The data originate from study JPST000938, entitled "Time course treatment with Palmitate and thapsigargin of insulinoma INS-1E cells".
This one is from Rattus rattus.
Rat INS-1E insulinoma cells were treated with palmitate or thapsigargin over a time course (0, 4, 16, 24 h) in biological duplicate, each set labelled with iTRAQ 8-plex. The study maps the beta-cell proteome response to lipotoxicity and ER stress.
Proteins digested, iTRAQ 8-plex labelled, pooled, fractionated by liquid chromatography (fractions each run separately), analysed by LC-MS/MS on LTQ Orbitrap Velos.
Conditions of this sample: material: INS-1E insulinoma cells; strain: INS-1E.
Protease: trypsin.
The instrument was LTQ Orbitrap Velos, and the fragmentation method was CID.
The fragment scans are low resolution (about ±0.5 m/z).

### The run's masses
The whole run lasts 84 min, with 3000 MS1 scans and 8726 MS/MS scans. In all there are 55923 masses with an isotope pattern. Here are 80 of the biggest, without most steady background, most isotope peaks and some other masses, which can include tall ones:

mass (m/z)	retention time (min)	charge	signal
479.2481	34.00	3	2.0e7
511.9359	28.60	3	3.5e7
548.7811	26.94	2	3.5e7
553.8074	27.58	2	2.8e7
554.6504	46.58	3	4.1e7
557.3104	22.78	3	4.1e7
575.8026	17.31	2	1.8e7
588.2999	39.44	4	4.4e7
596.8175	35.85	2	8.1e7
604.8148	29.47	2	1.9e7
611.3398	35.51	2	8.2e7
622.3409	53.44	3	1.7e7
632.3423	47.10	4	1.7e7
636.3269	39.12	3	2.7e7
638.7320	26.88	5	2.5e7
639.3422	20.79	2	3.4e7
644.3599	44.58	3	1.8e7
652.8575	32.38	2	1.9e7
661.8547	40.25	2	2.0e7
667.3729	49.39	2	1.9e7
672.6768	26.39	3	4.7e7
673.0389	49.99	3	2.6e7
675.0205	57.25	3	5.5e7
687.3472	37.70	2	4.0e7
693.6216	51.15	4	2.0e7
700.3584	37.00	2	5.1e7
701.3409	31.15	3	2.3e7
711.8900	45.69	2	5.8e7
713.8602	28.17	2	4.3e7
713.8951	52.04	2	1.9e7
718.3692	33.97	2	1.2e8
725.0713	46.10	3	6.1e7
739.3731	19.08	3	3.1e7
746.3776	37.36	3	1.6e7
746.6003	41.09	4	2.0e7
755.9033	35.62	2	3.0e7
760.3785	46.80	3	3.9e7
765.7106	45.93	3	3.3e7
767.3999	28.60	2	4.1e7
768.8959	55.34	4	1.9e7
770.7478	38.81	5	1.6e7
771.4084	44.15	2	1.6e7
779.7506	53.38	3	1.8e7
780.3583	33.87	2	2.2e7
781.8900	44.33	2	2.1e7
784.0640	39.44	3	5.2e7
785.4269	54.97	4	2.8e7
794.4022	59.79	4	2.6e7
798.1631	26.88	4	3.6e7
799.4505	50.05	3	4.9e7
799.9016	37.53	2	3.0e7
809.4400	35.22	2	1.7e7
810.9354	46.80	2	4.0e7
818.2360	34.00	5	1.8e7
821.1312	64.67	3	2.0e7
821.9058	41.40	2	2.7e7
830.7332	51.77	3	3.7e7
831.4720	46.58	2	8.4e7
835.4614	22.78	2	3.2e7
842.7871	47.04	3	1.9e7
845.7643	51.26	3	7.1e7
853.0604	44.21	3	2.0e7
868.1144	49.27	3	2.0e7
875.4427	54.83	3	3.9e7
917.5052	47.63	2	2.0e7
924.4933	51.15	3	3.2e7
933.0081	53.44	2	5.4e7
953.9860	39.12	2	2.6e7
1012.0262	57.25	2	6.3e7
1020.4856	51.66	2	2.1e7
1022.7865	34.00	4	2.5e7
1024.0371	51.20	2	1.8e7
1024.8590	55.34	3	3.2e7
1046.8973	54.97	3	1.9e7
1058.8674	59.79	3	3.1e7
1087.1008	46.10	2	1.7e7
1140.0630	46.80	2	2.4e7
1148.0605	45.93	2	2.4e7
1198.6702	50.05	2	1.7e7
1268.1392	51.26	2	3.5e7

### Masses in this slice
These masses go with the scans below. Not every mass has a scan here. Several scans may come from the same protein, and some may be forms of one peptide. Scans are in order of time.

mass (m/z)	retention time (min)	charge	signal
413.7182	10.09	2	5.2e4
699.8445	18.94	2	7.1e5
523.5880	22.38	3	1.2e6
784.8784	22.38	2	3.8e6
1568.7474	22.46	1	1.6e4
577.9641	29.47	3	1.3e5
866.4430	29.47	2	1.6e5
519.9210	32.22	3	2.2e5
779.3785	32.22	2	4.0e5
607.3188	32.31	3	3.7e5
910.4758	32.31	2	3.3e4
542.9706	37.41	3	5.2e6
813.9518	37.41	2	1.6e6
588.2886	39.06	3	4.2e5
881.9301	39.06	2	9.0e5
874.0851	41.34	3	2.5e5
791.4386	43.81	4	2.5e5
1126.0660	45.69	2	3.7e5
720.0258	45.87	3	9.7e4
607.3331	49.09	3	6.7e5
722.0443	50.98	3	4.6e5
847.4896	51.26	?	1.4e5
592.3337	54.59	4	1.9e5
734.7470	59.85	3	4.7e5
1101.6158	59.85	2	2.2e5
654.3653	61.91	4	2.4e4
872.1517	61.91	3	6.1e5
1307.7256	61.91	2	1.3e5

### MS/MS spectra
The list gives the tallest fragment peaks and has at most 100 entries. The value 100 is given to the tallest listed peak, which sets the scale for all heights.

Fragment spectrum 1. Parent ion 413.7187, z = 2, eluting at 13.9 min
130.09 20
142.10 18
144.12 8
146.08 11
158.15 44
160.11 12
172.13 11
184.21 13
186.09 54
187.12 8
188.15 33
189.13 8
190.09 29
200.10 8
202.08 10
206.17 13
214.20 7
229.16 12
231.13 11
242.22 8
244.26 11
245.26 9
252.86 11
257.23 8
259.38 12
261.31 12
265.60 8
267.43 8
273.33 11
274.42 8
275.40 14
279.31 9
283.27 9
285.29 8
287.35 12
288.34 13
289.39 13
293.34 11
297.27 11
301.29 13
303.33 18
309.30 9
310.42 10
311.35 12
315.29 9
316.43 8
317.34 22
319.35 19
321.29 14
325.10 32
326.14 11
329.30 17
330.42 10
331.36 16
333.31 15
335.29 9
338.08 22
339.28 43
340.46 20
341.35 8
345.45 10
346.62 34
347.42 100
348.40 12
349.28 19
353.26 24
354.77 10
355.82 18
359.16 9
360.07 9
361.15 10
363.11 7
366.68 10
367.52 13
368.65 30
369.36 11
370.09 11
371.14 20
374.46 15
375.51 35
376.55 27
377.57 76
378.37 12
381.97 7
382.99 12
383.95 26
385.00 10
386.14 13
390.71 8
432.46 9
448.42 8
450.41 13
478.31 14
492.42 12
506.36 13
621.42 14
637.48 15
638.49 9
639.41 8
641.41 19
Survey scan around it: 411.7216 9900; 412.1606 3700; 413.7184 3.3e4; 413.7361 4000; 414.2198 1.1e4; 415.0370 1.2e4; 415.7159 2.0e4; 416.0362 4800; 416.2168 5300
First choice: none found

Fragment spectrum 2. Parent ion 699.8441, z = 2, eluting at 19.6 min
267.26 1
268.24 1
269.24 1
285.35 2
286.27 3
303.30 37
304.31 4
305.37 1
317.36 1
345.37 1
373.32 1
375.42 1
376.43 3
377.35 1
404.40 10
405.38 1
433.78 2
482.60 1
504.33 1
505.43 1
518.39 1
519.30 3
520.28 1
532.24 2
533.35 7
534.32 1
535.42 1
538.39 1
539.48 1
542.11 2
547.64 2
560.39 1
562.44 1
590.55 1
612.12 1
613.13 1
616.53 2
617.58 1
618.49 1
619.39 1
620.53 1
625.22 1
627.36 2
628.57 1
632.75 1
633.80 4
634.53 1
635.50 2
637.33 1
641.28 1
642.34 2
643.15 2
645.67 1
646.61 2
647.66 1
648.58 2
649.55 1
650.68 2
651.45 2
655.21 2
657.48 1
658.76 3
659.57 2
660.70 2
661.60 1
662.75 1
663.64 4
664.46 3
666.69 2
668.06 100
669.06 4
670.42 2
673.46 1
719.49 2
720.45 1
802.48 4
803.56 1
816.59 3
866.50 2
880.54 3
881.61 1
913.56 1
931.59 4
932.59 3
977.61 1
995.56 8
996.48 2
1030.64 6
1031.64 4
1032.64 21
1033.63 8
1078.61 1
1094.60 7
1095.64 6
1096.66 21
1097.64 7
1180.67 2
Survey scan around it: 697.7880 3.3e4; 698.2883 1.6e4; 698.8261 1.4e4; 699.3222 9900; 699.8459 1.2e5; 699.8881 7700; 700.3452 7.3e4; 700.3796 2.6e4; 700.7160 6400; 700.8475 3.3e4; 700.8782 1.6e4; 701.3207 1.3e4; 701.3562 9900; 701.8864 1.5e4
First choice: [+304.2054]-VEM[+15.9949]AETDQR
Match confidence: confident
From: Ubiquitin carboxyl-terminal hydrolase 47 (Usp47, A0A8I6A571, Rattus norvegicus)
Fragment ions: y(2)-NH3 at 286.27 | y(2) at 303.30 | a(1) at 376.43 | b(1) at 404.40 | b(1) 13C at 405.38 | y(4) at 519.30 | y(4) 13C at 520.28 | b(2) at 533.35 | b(2) 13C at 534.32 | y(6) at 719.49 | y(6) 13C at 720.45 | y(7) at 866.50 | b(5) at 880.54 | b(5) 13C at 881.61 | y(8) at 995.56 | y(8) 13C at 996.48 | b(7) at 1096.66 | b(7) 13C at 1097.64

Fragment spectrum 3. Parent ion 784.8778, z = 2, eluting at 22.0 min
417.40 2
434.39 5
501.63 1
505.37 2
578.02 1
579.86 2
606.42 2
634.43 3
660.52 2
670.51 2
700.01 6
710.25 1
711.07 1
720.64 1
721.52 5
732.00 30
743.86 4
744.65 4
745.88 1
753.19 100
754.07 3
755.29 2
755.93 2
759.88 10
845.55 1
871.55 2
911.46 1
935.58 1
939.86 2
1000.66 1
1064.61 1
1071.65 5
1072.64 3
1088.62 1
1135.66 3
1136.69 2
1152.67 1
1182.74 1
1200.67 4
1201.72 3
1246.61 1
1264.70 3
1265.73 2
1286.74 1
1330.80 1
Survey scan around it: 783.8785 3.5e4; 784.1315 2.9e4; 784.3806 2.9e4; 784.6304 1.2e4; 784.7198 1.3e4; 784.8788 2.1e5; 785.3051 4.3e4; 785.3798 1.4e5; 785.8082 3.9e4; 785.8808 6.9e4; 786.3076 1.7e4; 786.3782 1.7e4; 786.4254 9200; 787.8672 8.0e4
First choice: [+304.2054]-EAEQM[+15.9949]GGELER
Match confidence: probable
From: Nuclear mitotic apparatus protein 1 (Numa1, F1LW91, Rattus norvegicus)
Fragment ions: y(3) at 417.40 | b(1) at 434.39 | a(3) at 606.42 | b(3) at 634.43 | b(4)-H2O at 744.65 | b(8) at 1152.67 | b(9) at 1265.73

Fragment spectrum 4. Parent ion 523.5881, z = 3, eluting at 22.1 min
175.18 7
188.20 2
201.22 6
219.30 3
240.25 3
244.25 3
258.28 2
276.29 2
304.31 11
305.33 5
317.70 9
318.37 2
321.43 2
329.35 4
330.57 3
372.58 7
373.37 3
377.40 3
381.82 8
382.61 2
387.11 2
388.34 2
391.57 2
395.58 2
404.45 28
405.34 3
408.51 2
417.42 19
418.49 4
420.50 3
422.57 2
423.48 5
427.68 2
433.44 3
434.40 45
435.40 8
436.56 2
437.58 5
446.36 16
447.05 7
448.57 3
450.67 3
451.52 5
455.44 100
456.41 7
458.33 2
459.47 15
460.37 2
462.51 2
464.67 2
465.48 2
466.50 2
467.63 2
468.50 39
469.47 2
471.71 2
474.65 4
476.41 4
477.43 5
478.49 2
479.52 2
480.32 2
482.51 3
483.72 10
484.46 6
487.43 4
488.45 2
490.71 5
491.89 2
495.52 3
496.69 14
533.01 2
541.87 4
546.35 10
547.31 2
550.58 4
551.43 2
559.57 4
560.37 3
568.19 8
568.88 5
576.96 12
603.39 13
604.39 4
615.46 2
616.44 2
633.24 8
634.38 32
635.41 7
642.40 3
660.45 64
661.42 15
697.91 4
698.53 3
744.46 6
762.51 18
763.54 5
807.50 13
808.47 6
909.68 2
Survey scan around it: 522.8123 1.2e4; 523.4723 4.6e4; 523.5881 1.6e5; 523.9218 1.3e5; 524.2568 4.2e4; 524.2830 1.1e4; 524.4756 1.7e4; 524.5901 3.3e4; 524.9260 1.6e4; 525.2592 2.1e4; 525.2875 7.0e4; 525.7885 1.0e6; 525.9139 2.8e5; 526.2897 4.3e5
The same neutral mass as scan 3, at another charge and at about the same time. Recurring here: that scan's b(1), b(3) and y(3).
First choice: [+304.2054]-EAEQM[+15.9949]GGELER
Match confidence: confident
From: Nuclear mitotic apparatus protein 1 (Numa1, F1LW91, Rattus norvegicus)
Fragment ions: y(1) at 175.18 | y(2) at 304.31 | b(4)^2 at 381.82 | y(7)^2 at 404.45 | y(3) at 417.42 | y(3) 13C at 418.49 | b(1) at 434.40 | b(1) 13C at 435.40 | b(5)-H2O^2 at 446.36 | b(5)^2 at 455.44 | y(8)-H2O^2 at 459.47 | y(8)^2 at 468.50 | a(2) at 477.43 | b(6)^2 at 483.72 | b(2)-H2O at 487.43 | b(2)-H2O 13C at 488.45 | y(4) at 546.35 | y(4) 13C at 547.31 | b(8)^2 at 576.96 | y(5) at 603.39 | y(5) 13C at 604.39 | b(3)-H2O at 616.44 | b(3) at 634.38 | b(3) 13C at 635.41 | y(6) at 660.45 | y(6) 13C at 661.42 | b(4)-H2O at 744.46 | b(4) at 762.51 | b(4) 13C at 763.54 | y(7) at 807.50 | y(7) 13C at 808.47

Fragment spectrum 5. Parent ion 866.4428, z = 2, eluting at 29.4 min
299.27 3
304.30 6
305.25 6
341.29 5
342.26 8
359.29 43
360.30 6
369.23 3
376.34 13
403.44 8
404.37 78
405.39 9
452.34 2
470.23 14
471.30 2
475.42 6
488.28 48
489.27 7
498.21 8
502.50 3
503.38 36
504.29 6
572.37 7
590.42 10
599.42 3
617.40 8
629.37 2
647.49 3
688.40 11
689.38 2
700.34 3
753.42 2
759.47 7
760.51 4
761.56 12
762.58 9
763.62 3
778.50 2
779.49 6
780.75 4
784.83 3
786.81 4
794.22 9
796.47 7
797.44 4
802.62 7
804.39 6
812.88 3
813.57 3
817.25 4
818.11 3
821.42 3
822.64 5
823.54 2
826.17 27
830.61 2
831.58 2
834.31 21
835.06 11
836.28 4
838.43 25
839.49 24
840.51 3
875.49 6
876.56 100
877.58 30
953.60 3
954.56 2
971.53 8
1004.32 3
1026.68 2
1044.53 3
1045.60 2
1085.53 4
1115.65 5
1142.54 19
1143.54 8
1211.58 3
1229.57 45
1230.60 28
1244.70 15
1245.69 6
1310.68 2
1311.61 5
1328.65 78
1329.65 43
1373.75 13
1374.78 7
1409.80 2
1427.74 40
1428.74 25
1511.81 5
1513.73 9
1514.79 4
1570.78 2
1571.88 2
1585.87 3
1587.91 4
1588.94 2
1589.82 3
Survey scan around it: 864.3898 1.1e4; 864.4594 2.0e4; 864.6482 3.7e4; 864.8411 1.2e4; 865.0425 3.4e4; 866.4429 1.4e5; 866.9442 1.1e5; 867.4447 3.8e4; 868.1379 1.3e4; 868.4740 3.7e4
First choice: [+304.2054]-VVSGNDPAAEEPSR
Match confidence: confident
From: Microtubule-associated protein 1B (Map1b, P15205, Rattus norvegicus)
Fragment ions: y(3)-H2O at 341.29 | y(3)-NH3 at 342.26 | y(3) at 359.29 | y(3) 13C at 360.30 | a(1) at 376.34 | b(1) at 404.37 | b(1) 13C at 405.39 | y(4)-H2O at 470.23 | a(2) at 475.42 | y(4) at 488.28 | y(4) 13C at 489.27 | b(2) at 503.38 | b(2) 13C at 504.29 | b(3) at 590.42 | y(5)-H2O at 599.42 | y(5) at 617.40 | b(4)-H2O at 629.37 | b(4) at 647.49 | y(6) at 688.40 | y(6) 13C at 689.38 | y(7) at 759.47 | y(7) 13C at 760.51 | b(5) at 761.56 | y(8)-H2O at 838.43 | b(6) at 876.56 | b(6) 13C at 877.58 | y(9) at 971.53 | b(8)-H2O at 1026.68 | b(8) at 1044.53 | b(8) 13C at 1045.60 | y(10) at 1085.53 | b(9) at 1115.65 | y(11) at 1142.54 | y(11) 13C at 1143.54 | y(12)-H2O at 1211.58 | y(12) at 1229.57 | y(12) 13C at 1230.60 | b(10) at 1244.70 | b(10) 13C at 1245.69 | y(13)-H2O at 1310.68 | y(13)-NH3 at 1311.61 | y(13) at 1328.65 | y(13) 13C at 1329.65 | b(11) at 1373.75 | b(11) 13C at 1374.78

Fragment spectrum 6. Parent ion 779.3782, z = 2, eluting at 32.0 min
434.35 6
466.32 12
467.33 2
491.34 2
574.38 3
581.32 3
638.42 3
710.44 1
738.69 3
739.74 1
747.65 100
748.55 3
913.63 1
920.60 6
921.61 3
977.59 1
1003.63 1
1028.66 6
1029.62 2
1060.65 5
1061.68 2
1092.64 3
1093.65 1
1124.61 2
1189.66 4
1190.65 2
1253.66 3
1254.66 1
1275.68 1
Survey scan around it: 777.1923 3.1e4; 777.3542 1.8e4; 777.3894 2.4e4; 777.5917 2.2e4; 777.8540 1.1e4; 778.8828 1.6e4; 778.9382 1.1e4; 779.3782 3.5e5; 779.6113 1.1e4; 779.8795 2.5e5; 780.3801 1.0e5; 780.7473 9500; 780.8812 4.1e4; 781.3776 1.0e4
First choice: [+304.2054]-EGM[+15.9949]PLEDYQR
Match confidence: confident
From: mRNA export factor GLE1 (Gle1, Q4KLN4, Rattus norvegicus)
Fragment ions: b(1) at 434.35 | y(3) at 466.32 | y(3) 13C at 467.33 | b(2) at 491.34 | y(4) at 581.32 | b(3) at 638.42 | y(7) at 920.60 | y(7) 13C at 921.61 | b(6) at 977.59 | b(7) at 1092.64 | b(7) 13C at 1093.65 | y(9) at 1124.61

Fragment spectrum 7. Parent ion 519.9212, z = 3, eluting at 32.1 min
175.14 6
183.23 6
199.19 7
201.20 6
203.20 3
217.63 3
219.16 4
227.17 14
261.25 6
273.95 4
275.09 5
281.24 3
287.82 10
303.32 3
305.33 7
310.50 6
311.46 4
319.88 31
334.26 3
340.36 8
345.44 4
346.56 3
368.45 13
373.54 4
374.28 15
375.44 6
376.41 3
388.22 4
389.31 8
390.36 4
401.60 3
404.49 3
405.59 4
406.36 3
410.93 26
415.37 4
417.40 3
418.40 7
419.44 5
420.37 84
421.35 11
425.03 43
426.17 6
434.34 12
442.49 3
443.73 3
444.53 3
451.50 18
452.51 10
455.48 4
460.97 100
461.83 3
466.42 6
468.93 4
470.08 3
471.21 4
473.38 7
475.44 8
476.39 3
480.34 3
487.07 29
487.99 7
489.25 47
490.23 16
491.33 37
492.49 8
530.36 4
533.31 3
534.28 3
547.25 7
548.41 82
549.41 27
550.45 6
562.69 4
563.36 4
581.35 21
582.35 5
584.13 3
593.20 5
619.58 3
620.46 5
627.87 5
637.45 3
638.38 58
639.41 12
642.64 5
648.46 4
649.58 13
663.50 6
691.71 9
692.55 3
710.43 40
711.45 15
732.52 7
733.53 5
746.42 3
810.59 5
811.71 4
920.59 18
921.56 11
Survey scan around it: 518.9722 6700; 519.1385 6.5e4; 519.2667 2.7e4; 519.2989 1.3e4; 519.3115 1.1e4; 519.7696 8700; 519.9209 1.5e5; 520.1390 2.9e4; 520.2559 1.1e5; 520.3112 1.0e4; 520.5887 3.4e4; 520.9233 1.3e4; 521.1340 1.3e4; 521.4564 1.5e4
Same neutral mass as scan 6, in a different charge state and at about the same time. Recurring here: that scan's b(1), b(2), b(3), y(4) and y(7).
First choice: [+304.2054]-EGM[+15.9949]PLEDYQR
Match confidence: confident
From: mRNA export factor GLE1 (Gle1, Q4KLN4, Rattus norvegicus)
Fragment ions: y(1) at 175.14 | y(2) at 303.32 | b(3)^2 at 319.88 | b(4)^2 at 368.45 | b(5)^2 at 425.03 | b(1) at 434.34 | y(7)^2 at 460.97 | b(2)-H2O at 473.38 | b(6)^2 at 489.25 | b(2) at 491.33 | b(2) 13C at 492.49 | y(4) at 581.35 | y(4) 13C at 582.35 | b(3) at 638.38 | b(3) 13C at 639.41 | y(5) at 710.43 | y(5) 13C at 711.45 | y(7) at 920.59 | y(7) 13C at 921.56

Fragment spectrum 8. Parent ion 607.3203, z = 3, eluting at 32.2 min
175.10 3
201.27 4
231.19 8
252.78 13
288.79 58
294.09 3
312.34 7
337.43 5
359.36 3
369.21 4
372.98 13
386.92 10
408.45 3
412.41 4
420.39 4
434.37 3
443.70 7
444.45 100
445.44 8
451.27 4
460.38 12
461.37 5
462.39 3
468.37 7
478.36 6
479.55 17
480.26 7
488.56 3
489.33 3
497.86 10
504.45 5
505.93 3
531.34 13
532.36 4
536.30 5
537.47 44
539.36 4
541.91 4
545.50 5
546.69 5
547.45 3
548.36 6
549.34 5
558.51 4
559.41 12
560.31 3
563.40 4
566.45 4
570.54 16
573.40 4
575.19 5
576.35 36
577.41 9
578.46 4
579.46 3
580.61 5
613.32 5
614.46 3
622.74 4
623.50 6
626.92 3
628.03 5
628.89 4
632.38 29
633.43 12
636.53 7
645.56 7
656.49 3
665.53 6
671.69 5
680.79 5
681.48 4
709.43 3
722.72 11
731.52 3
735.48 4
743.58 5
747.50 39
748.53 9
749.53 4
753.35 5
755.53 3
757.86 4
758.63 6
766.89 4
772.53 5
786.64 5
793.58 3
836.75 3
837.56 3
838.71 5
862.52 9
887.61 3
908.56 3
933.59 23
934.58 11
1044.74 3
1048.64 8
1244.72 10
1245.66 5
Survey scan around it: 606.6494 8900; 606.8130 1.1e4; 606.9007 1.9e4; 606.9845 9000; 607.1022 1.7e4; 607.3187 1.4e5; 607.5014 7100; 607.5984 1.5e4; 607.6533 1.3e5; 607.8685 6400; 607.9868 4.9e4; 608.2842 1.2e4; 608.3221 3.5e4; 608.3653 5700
First choice: [+304.2054]-RDPVDADDTATALR
Match confidence: confident
From: Nudix hydrolase 7 (Nudt7, D3ZV74, Rattus norvegicus)
Fragment ions: b(2)^2 at 288.79 | y(3) at 359.36 | b(4)^2 at 386.92 | b(5)^2 at 444.45 | y(4) at 460.38 | y(5) at 531.34 | y(5) 13C at 532.36 | b(7)^2 at 537.47 | b(2)-NH3 at 559.41 | b(2)-NH3 13C at 560.31 | b(2) at 576.35 | b(2) 13C at 577.41 | y(6) at 632.38 | y(6) 13C at 633.43 | b(3)-NH3 at 656.49 | b(11)-H2O^2 at 722.72 | b(11)^2 at 731.52 | y(7) at 747.50 | y(7) 13C at 748.53 | b(4)-NH3 at 755.53 | b(4) at 772.53 | y(8) at 862.52 | b(5) at 887.61 | y(9) at 933.59 | y(9) 13C at 934.58 | y(10) at 1048.64 | y(12) at 1244.72 | y(12) 13C at 1245.66

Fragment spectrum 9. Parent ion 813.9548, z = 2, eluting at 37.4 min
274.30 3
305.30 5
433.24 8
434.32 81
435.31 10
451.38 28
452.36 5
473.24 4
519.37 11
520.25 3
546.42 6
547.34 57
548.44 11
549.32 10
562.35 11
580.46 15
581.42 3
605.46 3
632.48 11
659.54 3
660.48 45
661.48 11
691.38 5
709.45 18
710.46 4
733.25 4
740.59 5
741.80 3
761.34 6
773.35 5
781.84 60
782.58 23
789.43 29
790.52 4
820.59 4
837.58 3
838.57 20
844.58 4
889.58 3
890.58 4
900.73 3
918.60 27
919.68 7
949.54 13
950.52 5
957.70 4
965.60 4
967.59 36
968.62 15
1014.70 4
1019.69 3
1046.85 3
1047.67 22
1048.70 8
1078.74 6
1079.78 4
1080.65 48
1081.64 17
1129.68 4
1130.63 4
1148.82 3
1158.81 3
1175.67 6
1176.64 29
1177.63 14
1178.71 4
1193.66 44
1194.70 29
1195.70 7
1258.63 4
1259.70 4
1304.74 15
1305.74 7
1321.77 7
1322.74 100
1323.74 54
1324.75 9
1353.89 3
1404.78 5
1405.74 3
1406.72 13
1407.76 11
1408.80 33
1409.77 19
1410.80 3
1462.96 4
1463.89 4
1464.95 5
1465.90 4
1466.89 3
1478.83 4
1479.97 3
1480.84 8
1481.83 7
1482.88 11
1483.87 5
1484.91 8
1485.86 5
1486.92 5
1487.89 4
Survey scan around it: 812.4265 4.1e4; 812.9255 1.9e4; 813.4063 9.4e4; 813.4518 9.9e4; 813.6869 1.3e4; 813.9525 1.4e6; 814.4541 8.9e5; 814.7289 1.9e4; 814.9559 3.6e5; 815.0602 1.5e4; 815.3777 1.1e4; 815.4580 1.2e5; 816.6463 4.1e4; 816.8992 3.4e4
First choice: [+304.2054]-EIIEEEEK[+304.2054]
Match confidence: confident
From: cGMP-inhibited 3',5'-cyclic phosphodiesterase 3B (Pde3b, Q63085, Rattus norvegicus)
Fragment ions: b(1) at 434.32 | b(1) 13C at 435.31 | y(1) at 451.38 | y(1) 13C at 452.36 | a(2) at 519.37 | b(2) at 547.34 | b(2) 13C at 548.44 | y(2)-H2O at 562.35 | y(2) at 580.46 | y(2) 13C at 581.42 | a(3) at 632.48 | b(3) at 660.48 | b(3) 13C at 661.48 | y(3)-H2O at 691.38 | y(3) at 709.45 | y(3) 13C at 710.46 | b(4) at 789.43 | b(4) 13C at 790.52 | y(4)-H2O at 820.59 | y(4) at 838.57 | a(5) at 890.58 | b(5) at 918.60 | b(5) 13C at 919.68 | y(5)-H2O at 949.54 | y(5) at 967.59 | y(5) 13C at 968.62 | b(6) at 1047.67 | b(6) 13C at 1048.70 | y(6) at 1080.65 | y(6) 13C at 1081.64 | y(7)-H2O at 1175.67 | b(7) at 1176.64 | b(7) 13C at 1177.63 | y(7) at 1193.66 | y(7) 13C at 1194.70

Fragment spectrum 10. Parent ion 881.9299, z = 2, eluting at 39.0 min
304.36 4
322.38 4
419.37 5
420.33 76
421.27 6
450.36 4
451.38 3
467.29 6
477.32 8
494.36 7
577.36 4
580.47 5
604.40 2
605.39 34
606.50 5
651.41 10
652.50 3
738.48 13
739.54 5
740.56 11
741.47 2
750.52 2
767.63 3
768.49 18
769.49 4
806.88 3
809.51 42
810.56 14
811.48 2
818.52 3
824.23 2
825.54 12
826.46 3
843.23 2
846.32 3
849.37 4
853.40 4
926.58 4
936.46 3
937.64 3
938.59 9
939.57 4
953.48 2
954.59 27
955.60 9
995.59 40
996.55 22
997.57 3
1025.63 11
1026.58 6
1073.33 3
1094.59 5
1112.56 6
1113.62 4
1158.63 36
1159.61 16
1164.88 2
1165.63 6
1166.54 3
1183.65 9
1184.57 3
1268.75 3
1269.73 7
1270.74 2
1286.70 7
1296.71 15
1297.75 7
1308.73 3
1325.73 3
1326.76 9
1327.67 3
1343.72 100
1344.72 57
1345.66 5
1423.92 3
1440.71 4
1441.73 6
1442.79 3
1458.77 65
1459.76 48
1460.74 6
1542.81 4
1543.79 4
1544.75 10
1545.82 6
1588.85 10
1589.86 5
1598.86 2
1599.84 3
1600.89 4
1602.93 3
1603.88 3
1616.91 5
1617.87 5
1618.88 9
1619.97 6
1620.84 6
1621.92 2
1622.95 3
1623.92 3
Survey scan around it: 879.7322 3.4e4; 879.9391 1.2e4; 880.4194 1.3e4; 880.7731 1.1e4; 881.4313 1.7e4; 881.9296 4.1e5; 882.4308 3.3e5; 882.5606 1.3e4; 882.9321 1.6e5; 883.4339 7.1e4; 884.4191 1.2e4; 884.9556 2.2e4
First choice: [+304.2054]-N[+0.9840]GQYGEASALYER
Match confidence: confident
From: Mitochondrial import receptor subunit TOM34 (Tomm34, Q3KRD5, Rattus norvegicus)
Fragment ions: y(2) at 304.36 | b(1) at 420.33 | b(1) 13C at 421.27 | y(3)-NH3 at 450.36 | y(3) at 467.29 | b(2) at 477.32 | a(3) at 577.36 | y(4) at 580.47 | b(3) at 605.39 | b(3) 13C at 606.50 | y(5) at 651.41 | y(5) 13C at 652.50 | y(6) at 738.48 | y(6) 13C at 739.54 | a(4) at 740.56 | b(4)-H2O at 750.52 | b(4) at 768.49 | b(4) 13C at 769.49 | y(7) at 809.51 | y(7) 13C at 810.56 | b(5) at 825.54 | b(5) 13C at 826.46 | a(6) at 926.58 | b(6)-H2O at 936.46 | y(8) at 938.59 | y(8) 13C at 939.57 | b(6) at 954.59 | b(6) 13C at 955.60 | y(9) at 995.59 | y(9) 13C at 996.55 | b(7) at 1025.63 | b(7) 13C at 1026.58 | b(8)-H2O at 1094.59 | b(8) at 1112.56 | b(8) 13C at 1113.62 | y(10) at 1158.63 | y(10) 13C at 1159.61 | b(9)-H2O at 1165.63 | b(9) at 1183.65 | b(9) 13C at 1184.57 | y(11)-NH3 at 1269.73 | y(11)-NH3 13C at 1270.74 | y(11) at 1286.70 | b(10) at 1296.71 | b(10) 13C at 1297.75 | y(12)-H2O at 1325.73 | y(12)-NH3 at 1326.76 | y(12)-NH3 13C at 1327.67 | y(12) at 1343.72 | y(12) 13C at 1344.72 | b(11)-H2O at 1441.73 | b(12) at 1588.85 | b(12) 13C at 1589.86

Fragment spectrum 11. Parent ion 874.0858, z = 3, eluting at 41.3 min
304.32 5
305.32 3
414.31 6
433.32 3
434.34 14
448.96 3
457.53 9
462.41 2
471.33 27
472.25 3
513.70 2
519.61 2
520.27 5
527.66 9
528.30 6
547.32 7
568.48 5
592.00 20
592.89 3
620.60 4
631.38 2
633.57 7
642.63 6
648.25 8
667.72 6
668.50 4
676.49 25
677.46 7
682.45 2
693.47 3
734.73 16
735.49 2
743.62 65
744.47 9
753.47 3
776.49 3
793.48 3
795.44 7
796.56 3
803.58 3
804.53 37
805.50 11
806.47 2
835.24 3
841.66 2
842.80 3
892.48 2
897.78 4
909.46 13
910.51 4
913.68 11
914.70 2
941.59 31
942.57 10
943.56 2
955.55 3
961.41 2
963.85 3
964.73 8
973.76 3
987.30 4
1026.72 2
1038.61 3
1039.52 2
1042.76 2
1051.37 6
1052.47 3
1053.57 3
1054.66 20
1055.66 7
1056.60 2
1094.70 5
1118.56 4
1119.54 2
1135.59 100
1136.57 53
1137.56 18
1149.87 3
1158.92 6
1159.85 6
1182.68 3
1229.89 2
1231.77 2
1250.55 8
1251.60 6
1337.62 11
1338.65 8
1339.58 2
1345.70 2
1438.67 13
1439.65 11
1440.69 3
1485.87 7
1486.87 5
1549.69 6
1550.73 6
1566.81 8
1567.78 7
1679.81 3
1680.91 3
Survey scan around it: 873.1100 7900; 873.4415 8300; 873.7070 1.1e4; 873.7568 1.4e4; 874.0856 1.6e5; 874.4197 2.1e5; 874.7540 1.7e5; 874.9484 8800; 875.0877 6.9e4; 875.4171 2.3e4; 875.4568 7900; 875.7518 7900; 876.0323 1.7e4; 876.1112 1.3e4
First choice: [+304.2054]-ELEQHIQTSDPENFQSEER
Match confidence: confident
From: Ubiquitin carboxyl-terminal hydrolase 47 (Usp47, A0A8I6A571, Rattus norvegicus)
Fragment ions: y(2) at 304.32 | y(3) at 433.32 | b(1) at 434.34 | b(5)^2 at 471.33 | y(4) at 520.27 | b(2) at 547.32 | y(9)^2 at 568.48 | b(7)^2 at 592.00 | y(5)-NH3 at 631.38 | y(5) at 648.25 | b(3) at 676.49 | b(3) 13C at 677.46 | b(10)-H2O^2 at 734.73 | b(10)^2 at 743.62 | y(6) at 795.44 | y(6) 13C at 796.56 | b(4) at 804.53 | b(4) 13C at 805.50 | y(7)-NH3 at 892.48 | y(7) at 909.46 | y(7) 13C at 910.51 | b(13)^2 at 913.68 | b(5) at 941.59 | b(5) 13C at 942.57 | y(8) at 1038.61 | y(8) 13C at 1039.52 | b(6) at 1054.66 | b(6) 13C at 1055.66 | y(9)-NH3 at 1118.56 | y(9)-NH3 13C at 1119.54 | y(9) at 1135.59 | y(9) 13C at 1136.57 | b(7) at 1182.68 | y(10) at 1250.55 | y(10) 13C at 1251.60 | y(11) at 1337.62 | y(11) 13C at 1338.65 | y(12) at 1438.67 | y(12) 13C at 1439.65 | b(10) at 1485.87 | b(10) 13C at 1486.87 | y(13) at 1566.81 | y(13) 13C at 1567.78 | y(14) at 1679.81 | y(14) 13C at 1680.91

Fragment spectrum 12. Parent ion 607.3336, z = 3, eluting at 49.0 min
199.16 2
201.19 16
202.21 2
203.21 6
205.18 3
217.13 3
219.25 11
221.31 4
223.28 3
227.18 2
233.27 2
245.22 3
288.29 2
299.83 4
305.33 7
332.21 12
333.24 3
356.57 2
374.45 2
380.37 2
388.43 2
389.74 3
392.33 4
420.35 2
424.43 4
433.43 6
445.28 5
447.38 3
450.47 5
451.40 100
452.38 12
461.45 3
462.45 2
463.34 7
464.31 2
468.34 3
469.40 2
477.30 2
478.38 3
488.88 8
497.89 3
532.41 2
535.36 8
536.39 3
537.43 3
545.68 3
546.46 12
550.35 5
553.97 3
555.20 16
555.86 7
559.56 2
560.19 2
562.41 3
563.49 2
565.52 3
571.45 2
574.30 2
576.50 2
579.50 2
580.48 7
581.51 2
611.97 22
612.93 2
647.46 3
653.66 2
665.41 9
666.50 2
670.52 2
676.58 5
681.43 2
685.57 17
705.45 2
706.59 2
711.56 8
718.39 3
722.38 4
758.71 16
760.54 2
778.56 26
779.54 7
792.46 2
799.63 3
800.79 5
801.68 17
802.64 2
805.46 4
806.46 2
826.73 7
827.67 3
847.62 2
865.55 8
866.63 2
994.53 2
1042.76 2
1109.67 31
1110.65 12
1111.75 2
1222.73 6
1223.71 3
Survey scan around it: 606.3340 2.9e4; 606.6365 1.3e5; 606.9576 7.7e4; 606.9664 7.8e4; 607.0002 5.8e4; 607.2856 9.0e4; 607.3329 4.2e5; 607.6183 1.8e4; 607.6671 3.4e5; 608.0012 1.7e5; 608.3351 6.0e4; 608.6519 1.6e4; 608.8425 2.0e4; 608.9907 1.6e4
First choice: [+304.2054]-SASDLSEDLFK[+304.2054]
Match confidence: confident
From: RNA polymerase-associated protein RTF1 homolog (Rtf1, A0A8I6AGX2, Rattus norvegicus)
Fragment ions: b(1) at 392.33 | y(1) at 451.40 | y(1) 13C at 452.38 | b(2) at 463.34 | b(2) 13C at 464.31 | y(5)^2 at 478.38 | b(8)-H2O^2 at 546.46 | b(3) at 550.35 | b(8)^2 at 555.20 | y(2)-H2O at 580.48 | y(2)-H2O 13C at 581.51 | b(9)^2 at 611.97 | b(4)-H2O at 647.46 | b(4) at 665.41 | b(4) 13C at 666.50 | b(10)^2 at 685.57 | y(3) at 711.56 | b(5)-H2O at 760.54 | b(5) at 778.56 | b(5) 13C at 779.54 | y(4) at 826.73 | y(4) 13C at 827.67 | b(6) at 865.55 | b(6) 13C at 866.63 | b(7) at 994.53 | b(8) at 1109.67 | b(8) 13C at 1110.65 | b(9) at 1222.73 | b(9) 13C at 1223.71

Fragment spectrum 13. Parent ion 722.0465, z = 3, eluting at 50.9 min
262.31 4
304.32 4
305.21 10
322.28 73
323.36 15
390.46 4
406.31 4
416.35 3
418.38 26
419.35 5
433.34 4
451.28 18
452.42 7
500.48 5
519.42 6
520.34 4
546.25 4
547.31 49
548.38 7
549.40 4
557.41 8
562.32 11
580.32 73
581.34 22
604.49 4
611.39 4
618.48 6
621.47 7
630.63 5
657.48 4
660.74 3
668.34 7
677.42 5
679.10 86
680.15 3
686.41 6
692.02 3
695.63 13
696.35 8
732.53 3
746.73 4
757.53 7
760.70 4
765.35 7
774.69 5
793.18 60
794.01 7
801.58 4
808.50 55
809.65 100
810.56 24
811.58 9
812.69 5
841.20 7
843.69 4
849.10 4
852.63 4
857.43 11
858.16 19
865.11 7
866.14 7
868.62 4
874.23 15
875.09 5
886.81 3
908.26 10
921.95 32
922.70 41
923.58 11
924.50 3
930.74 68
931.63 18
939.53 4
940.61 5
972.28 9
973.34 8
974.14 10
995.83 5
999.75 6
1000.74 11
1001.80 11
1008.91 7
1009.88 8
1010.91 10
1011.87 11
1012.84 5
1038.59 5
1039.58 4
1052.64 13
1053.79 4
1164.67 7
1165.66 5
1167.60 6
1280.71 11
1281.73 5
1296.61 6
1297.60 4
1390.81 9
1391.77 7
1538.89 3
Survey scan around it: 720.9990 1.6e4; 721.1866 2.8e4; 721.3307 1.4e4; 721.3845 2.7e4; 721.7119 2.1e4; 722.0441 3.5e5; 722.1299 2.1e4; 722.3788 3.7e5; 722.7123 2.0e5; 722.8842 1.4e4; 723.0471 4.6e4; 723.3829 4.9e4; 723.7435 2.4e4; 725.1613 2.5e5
First choice: [+304.2054]-LEARPELQDLDEEFR
Match confidence: confident
From: WASH complex subunit 5 (Washc5, A0A8I6AFP0, Rattus norvegicus)
Fragment ions: y(2)-NH3 at 305.21 | y(2) at 322.28 | a(1) at 390.46 | b(1) at 418.38 | b(1) 13C at 419.35 | y(3)-H2O at 433.34 | y(3) at 451.28 | y(3) 13C at 452.42 | a(2) at 519.42 | b(2) at 547.31 | b(7)^2 at 557.41 | y(4)-H2O at 562.32 | y(4) at 580.32 | y(4) 13C at 581.34 | b(3) at 618.48 | b(8)^2 at 621.47 | y(5)-H2O at 677.42 | b(9)^2 at 679.10 | b(4)-NH3 at 757.53 | b(4) at 774.69 | b(11)^2 at 793.18 | y(6) at 808.50 | y(13)^2 at 809.65 | b(12)^2 at 857.43 | y(14)^2 at 874.23 | b(13)^2 at 921.95 | b(6) at 1000.74 | y(9) at 1164.67 | y(9) 13C at 1165.66 | y(11) at 1390.81 | y(11) 13C at 1391.77

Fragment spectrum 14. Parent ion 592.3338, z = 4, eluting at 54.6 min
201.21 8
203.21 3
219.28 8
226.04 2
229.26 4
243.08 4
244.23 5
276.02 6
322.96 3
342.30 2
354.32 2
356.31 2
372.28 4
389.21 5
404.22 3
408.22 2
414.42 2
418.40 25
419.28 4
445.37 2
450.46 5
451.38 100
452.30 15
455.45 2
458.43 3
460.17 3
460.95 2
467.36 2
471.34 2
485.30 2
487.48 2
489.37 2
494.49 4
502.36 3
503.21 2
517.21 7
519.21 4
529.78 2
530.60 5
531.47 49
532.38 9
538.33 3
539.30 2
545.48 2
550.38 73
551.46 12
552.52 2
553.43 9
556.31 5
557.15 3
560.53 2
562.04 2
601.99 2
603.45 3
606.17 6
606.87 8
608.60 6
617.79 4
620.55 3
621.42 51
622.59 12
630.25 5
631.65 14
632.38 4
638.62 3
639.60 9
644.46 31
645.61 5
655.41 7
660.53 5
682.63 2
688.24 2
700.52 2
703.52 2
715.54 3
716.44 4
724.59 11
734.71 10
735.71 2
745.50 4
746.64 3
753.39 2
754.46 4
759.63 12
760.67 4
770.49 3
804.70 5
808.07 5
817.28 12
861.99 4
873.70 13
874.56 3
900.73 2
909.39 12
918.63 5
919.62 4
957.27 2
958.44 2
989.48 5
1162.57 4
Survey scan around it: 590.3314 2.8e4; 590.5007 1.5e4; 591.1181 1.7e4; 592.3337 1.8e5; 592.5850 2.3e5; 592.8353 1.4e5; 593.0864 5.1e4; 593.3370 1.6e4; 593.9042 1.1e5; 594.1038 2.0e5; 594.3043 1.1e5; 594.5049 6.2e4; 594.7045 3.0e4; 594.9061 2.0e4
First choice: [+304.2054]-LLLDC[+57.0215]QDVENQLAVK[+304.2054]
Match confidence: confident
From: Nesprin-2 (Syne2, A0A8I5ZNW6, Rattus norvegicus)
Fragment ions: b(1) at 418.40 | b(1) 13C at 419.28 | y(1) at 451.38 | y(1) 13C at 452.30 | b(2) at 531.47 | b(2) 13C at 532.38 | y(2) at 550.38 | y(2) 13C at 551.46 | y(7)^2 at 553.43 | y(3) at 621.42 | y(3) 13C at 622.59 | b(8)^2 at 631.65 | b(3) at 644.46 | b(3) 13C at 645.61 | y(9)^2 at 660.53 | y(10)^2 at 724.59 | y(4) at 734.71 | y(4) 13C at 735.71 | b(4) at 759.63 | b(4) 13C at 760.67 | b(11)^2 at 817.28 | b(12)^2 at 873.70 | b(13)^2 at 909.39 | y(13)^2 at 918.63 | b(7) at 1162.57

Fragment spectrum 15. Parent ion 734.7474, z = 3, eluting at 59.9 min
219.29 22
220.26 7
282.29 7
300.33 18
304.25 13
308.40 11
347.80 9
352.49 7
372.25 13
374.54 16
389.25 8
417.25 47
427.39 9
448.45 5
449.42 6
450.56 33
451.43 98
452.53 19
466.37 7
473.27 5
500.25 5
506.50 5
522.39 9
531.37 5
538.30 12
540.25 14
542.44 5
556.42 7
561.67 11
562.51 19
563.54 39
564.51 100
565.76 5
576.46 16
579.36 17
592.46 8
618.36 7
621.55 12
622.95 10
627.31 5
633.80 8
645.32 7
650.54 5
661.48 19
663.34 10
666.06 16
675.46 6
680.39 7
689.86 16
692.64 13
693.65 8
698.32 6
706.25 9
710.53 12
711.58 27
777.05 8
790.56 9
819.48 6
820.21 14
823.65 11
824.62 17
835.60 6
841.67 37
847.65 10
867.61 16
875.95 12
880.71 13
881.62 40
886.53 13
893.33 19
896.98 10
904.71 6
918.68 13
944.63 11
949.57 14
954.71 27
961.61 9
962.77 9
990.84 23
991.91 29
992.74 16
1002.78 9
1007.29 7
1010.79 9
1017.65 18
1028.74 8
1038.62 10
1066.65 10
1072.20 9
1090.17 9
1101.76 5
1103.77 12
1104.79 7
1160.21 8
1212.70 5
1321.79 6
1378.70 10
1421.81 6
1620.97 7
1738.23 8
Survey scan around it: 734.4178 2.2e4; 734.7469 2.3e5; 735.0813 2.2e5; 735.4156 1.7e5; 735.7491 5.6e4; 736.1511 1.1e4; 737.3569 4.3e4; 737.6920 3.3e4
First choice: [+42.0106]-M[+15.9949]NIDDK[+304.2054]LEGLFLK[+304.2054]
Match confidence: confident
From: Zinc finger protein 148 (Znf148, Q62806, Rattus norvegicus)
Fragment ions: b(2) at 304.25 | a(3) at 389.25 | b(3) at 417.25 | y(1) at 451.43 | y(1) 13C at 452.53 | b(6)-H2O^2 at 531.37 | b(6)^2 at 540.25 | y(7)^2 at 562.51 | y(2) at 564.51 | y(11)^3 at 633.80 | b(8)^2 at 661.48 | b(9)^2 at 689.86 | y(3) at 711.58 | b(11)^2 at 820.21 | y(4) at 824.62 | b(12)-H2O^2 at 867.61 | y(5) at 881.62 | y(12)^2 at 1007.29 | y(6) at 1010.79 | b(8) at 1321.79 | b(9) at 1378.70 | b(11)-H2O at 1620.97

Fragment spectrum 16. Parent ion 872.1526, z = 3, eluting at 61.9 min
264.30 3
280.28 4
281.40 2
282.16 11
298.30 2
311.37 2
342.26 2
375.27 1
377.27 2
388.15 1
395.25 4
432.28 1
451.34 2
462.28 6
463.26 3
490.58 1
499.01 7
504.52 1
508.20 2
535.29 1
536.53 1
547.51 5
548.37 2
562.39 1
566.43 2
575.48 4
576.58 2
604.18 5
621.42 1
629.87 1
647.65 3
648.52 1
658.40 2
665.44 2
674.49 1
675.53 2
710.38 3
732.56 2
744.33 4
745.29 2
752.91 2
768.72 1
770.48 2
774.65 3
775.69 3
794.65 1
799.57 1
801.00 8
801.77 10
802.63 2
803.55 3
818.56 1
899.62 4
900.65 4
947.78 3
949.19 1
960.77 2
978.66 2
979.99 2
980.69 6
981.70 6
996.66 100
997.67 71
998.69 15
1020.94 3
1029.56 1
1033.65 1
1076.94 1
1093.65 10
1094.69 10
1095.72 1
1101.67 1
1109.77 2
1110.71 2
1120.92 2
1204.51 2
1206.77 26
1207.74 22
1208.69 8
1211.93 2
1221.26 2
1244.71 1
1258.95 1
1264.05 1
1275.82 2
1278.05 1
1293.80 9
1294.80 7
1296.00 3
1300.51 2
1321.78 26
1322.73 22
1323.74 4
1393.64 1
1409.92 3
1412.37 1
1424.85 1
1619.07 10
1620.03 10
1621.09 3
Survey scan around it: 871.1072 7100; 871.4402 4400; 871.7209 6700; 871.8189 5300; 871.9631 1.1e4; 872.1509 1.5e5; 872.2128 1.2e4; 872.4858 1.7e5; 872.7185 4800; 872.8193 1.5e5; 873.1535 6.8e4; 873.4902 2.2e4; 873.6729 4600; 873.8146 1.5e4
First choice: [+304.2054]-NM[+15.9949]VSDLLIDPSLPPQVISSLR
Match confidence: confident
From: cGMP-inhibited 3',5'-cyclic phosphodiesterase 3B (Pde3b, Q63085, Rattus norvegicus)
Fragment ions: y(4) at 462.28 | y(9)^2 at 499.01 | b(2) at 566.43 | y(5) at 575.48 | y(5) 13C at 576.58 | y(12)^2 at 647.65 | b(12)-H2O^2 at 801.00 | y(8) at 899.62 | b(6) at 980.69 | y(9) at 996.66 | y(9) 13C at 997.67 | b(7) at 1093.65 | y(10) at 1109.77 | b(18)^2 at 1120.92 | b(8) at 1206.77 | b(8) 13C at 1207.74 | b(20)-H2O^2 at 1211.93 | y(12) at 1293.80 | y(12) 13C at 1294.80 | b(9) at 1321.78 | b(9) 13C at 1322.73 | b(12) at 1619.07 | b(12) 13C at 1620.03

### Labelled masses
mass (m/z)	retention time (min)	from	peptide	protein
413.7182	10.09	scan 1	unknown	-
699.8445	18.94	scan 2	[+304.2054]-VEM[+15.9949]AETDQR	Usp47
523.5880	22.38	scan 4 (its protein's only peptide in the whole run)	[+304.2054]-EAEQM[+15.9949]GGELER	Numa1 (rests on one peptide)
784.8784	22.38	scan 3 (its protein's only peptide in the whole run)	[+304.2054]-EAEQM[+15.9949]GGELER	Numa1 (rests on one peptide)
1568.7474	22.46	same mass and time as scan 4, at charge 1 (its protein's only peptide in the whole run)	[+304.2054]-EAEQM[+15.9949]GGELER	Numa1 (rests on one peptide)
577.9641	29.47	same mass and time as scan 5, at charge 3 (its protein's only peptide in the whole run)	[+304.2054]-VVSGNDPAAEEPSR	Map1b (rests on one peptide)
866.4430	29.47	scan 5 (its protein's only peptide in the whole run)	[+304.2054]-VVSGNDPAAEEPSR	Map1b (rests on one peptide)
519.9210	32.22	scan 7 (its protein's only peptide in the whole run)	[+304.2054]-EGM[+15.9949]PLEDYQR	Gle1 (rests on one peptide)
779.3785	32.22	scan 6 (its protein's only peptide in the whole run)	[+304.2054]-EGM[+15.9949]PLEDYQR	Gle1 (rests on one peptide)
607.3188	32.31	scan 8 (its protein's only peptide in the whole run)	[+304.2054]-RDPVDADDTATALR	Nudt7 (rests on one peptide)
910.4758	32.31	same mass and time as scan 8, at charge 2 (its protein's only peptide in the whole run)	[+304.2054]-RDPVDADDTATALR	Nudt7 (rests on one peptide)
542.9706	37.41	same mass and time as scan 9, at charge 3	[+304.2054]-EIIEEEEK[+304.2054]	Pde3b
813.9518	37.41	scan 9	[+304.2054]-EIIEEEEK[+304.2054]	Pde3b
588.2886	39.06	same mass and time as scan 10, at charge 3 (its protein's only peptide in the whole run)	[+304.2054]-N[+0.9840]GQYGEASALYER	Tomm34 (rests on one peptide)
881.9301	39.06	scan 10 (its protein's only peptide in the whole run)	[+304.2054]-N[+0.9840]GQYGEASALYER	Tomm34 (rests on one peptide)
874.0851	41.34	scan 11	[+304.2054]-ELEQHIQTSDPENFQSEER	Usp47
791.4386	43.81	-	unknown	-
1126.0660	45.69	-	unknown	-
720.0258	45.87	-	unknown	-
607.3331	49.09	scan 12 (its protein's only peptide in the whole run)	[+304.2054]-SASDLSEDLFK[+304.2054]	Rtf1 (rests on one peptide)
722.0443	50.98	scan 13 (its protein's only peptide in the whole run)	[+304.2054]-LEARPELQDLDEEFR	Washc5 (rests on one peptide)
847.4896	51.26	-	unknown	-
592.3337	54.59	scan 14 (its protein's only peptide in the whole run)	[+304.2054]-LLLDC[+57.0215]QDVENQLAVK[+304.2054]	Syne2 (rests on one peptide)
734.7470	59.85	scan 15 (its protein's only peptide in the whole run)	[+42.0106]-M[+15.9949]NIDDK[+304.2054]LEGLFLK[+304.2054]	Znf148 (rests on one peptide)
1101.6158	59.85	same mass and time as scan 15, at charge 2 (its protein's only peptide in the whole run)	[+42.0106]-M[+15.9949]NIDDK[+304.2054]LEGLFLK[+304.2054]	Znf148 (rests on one peptide)
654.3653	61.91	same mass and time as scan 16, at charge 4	[+304.2054]-NM[+15.9949]VSDLLIDPSLPPQVISSLR	Pde3b
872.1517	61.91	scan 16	[+304.2054]-NM[+15.9949]VSDLLIDPSLPPQVISSLR	Pde3b
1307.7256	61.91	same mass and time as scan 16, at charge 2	[+304.2054]-NM[+15.9949]VSDLLIDPSLPPQVISSLR	Pde3b

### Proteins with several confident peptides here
- Scans 2 and 11: 2 peptides of Ubiquitin carboxyl-terminal hydrolase 47 (Usp47, A0A8I6A571, Rattus norvegicus). These scans cover residues 483-491 and 945-963 of its 1395 residues.
- Scans 9 and 16: 2 peptides of cGMP-inhibited 3',5'-cyclic phosphodiesterase 3B (Pde3b, Q63085, Rattus norvegicus). These scans cover residues 345-365 and 1065-1072 of its 1108 residues.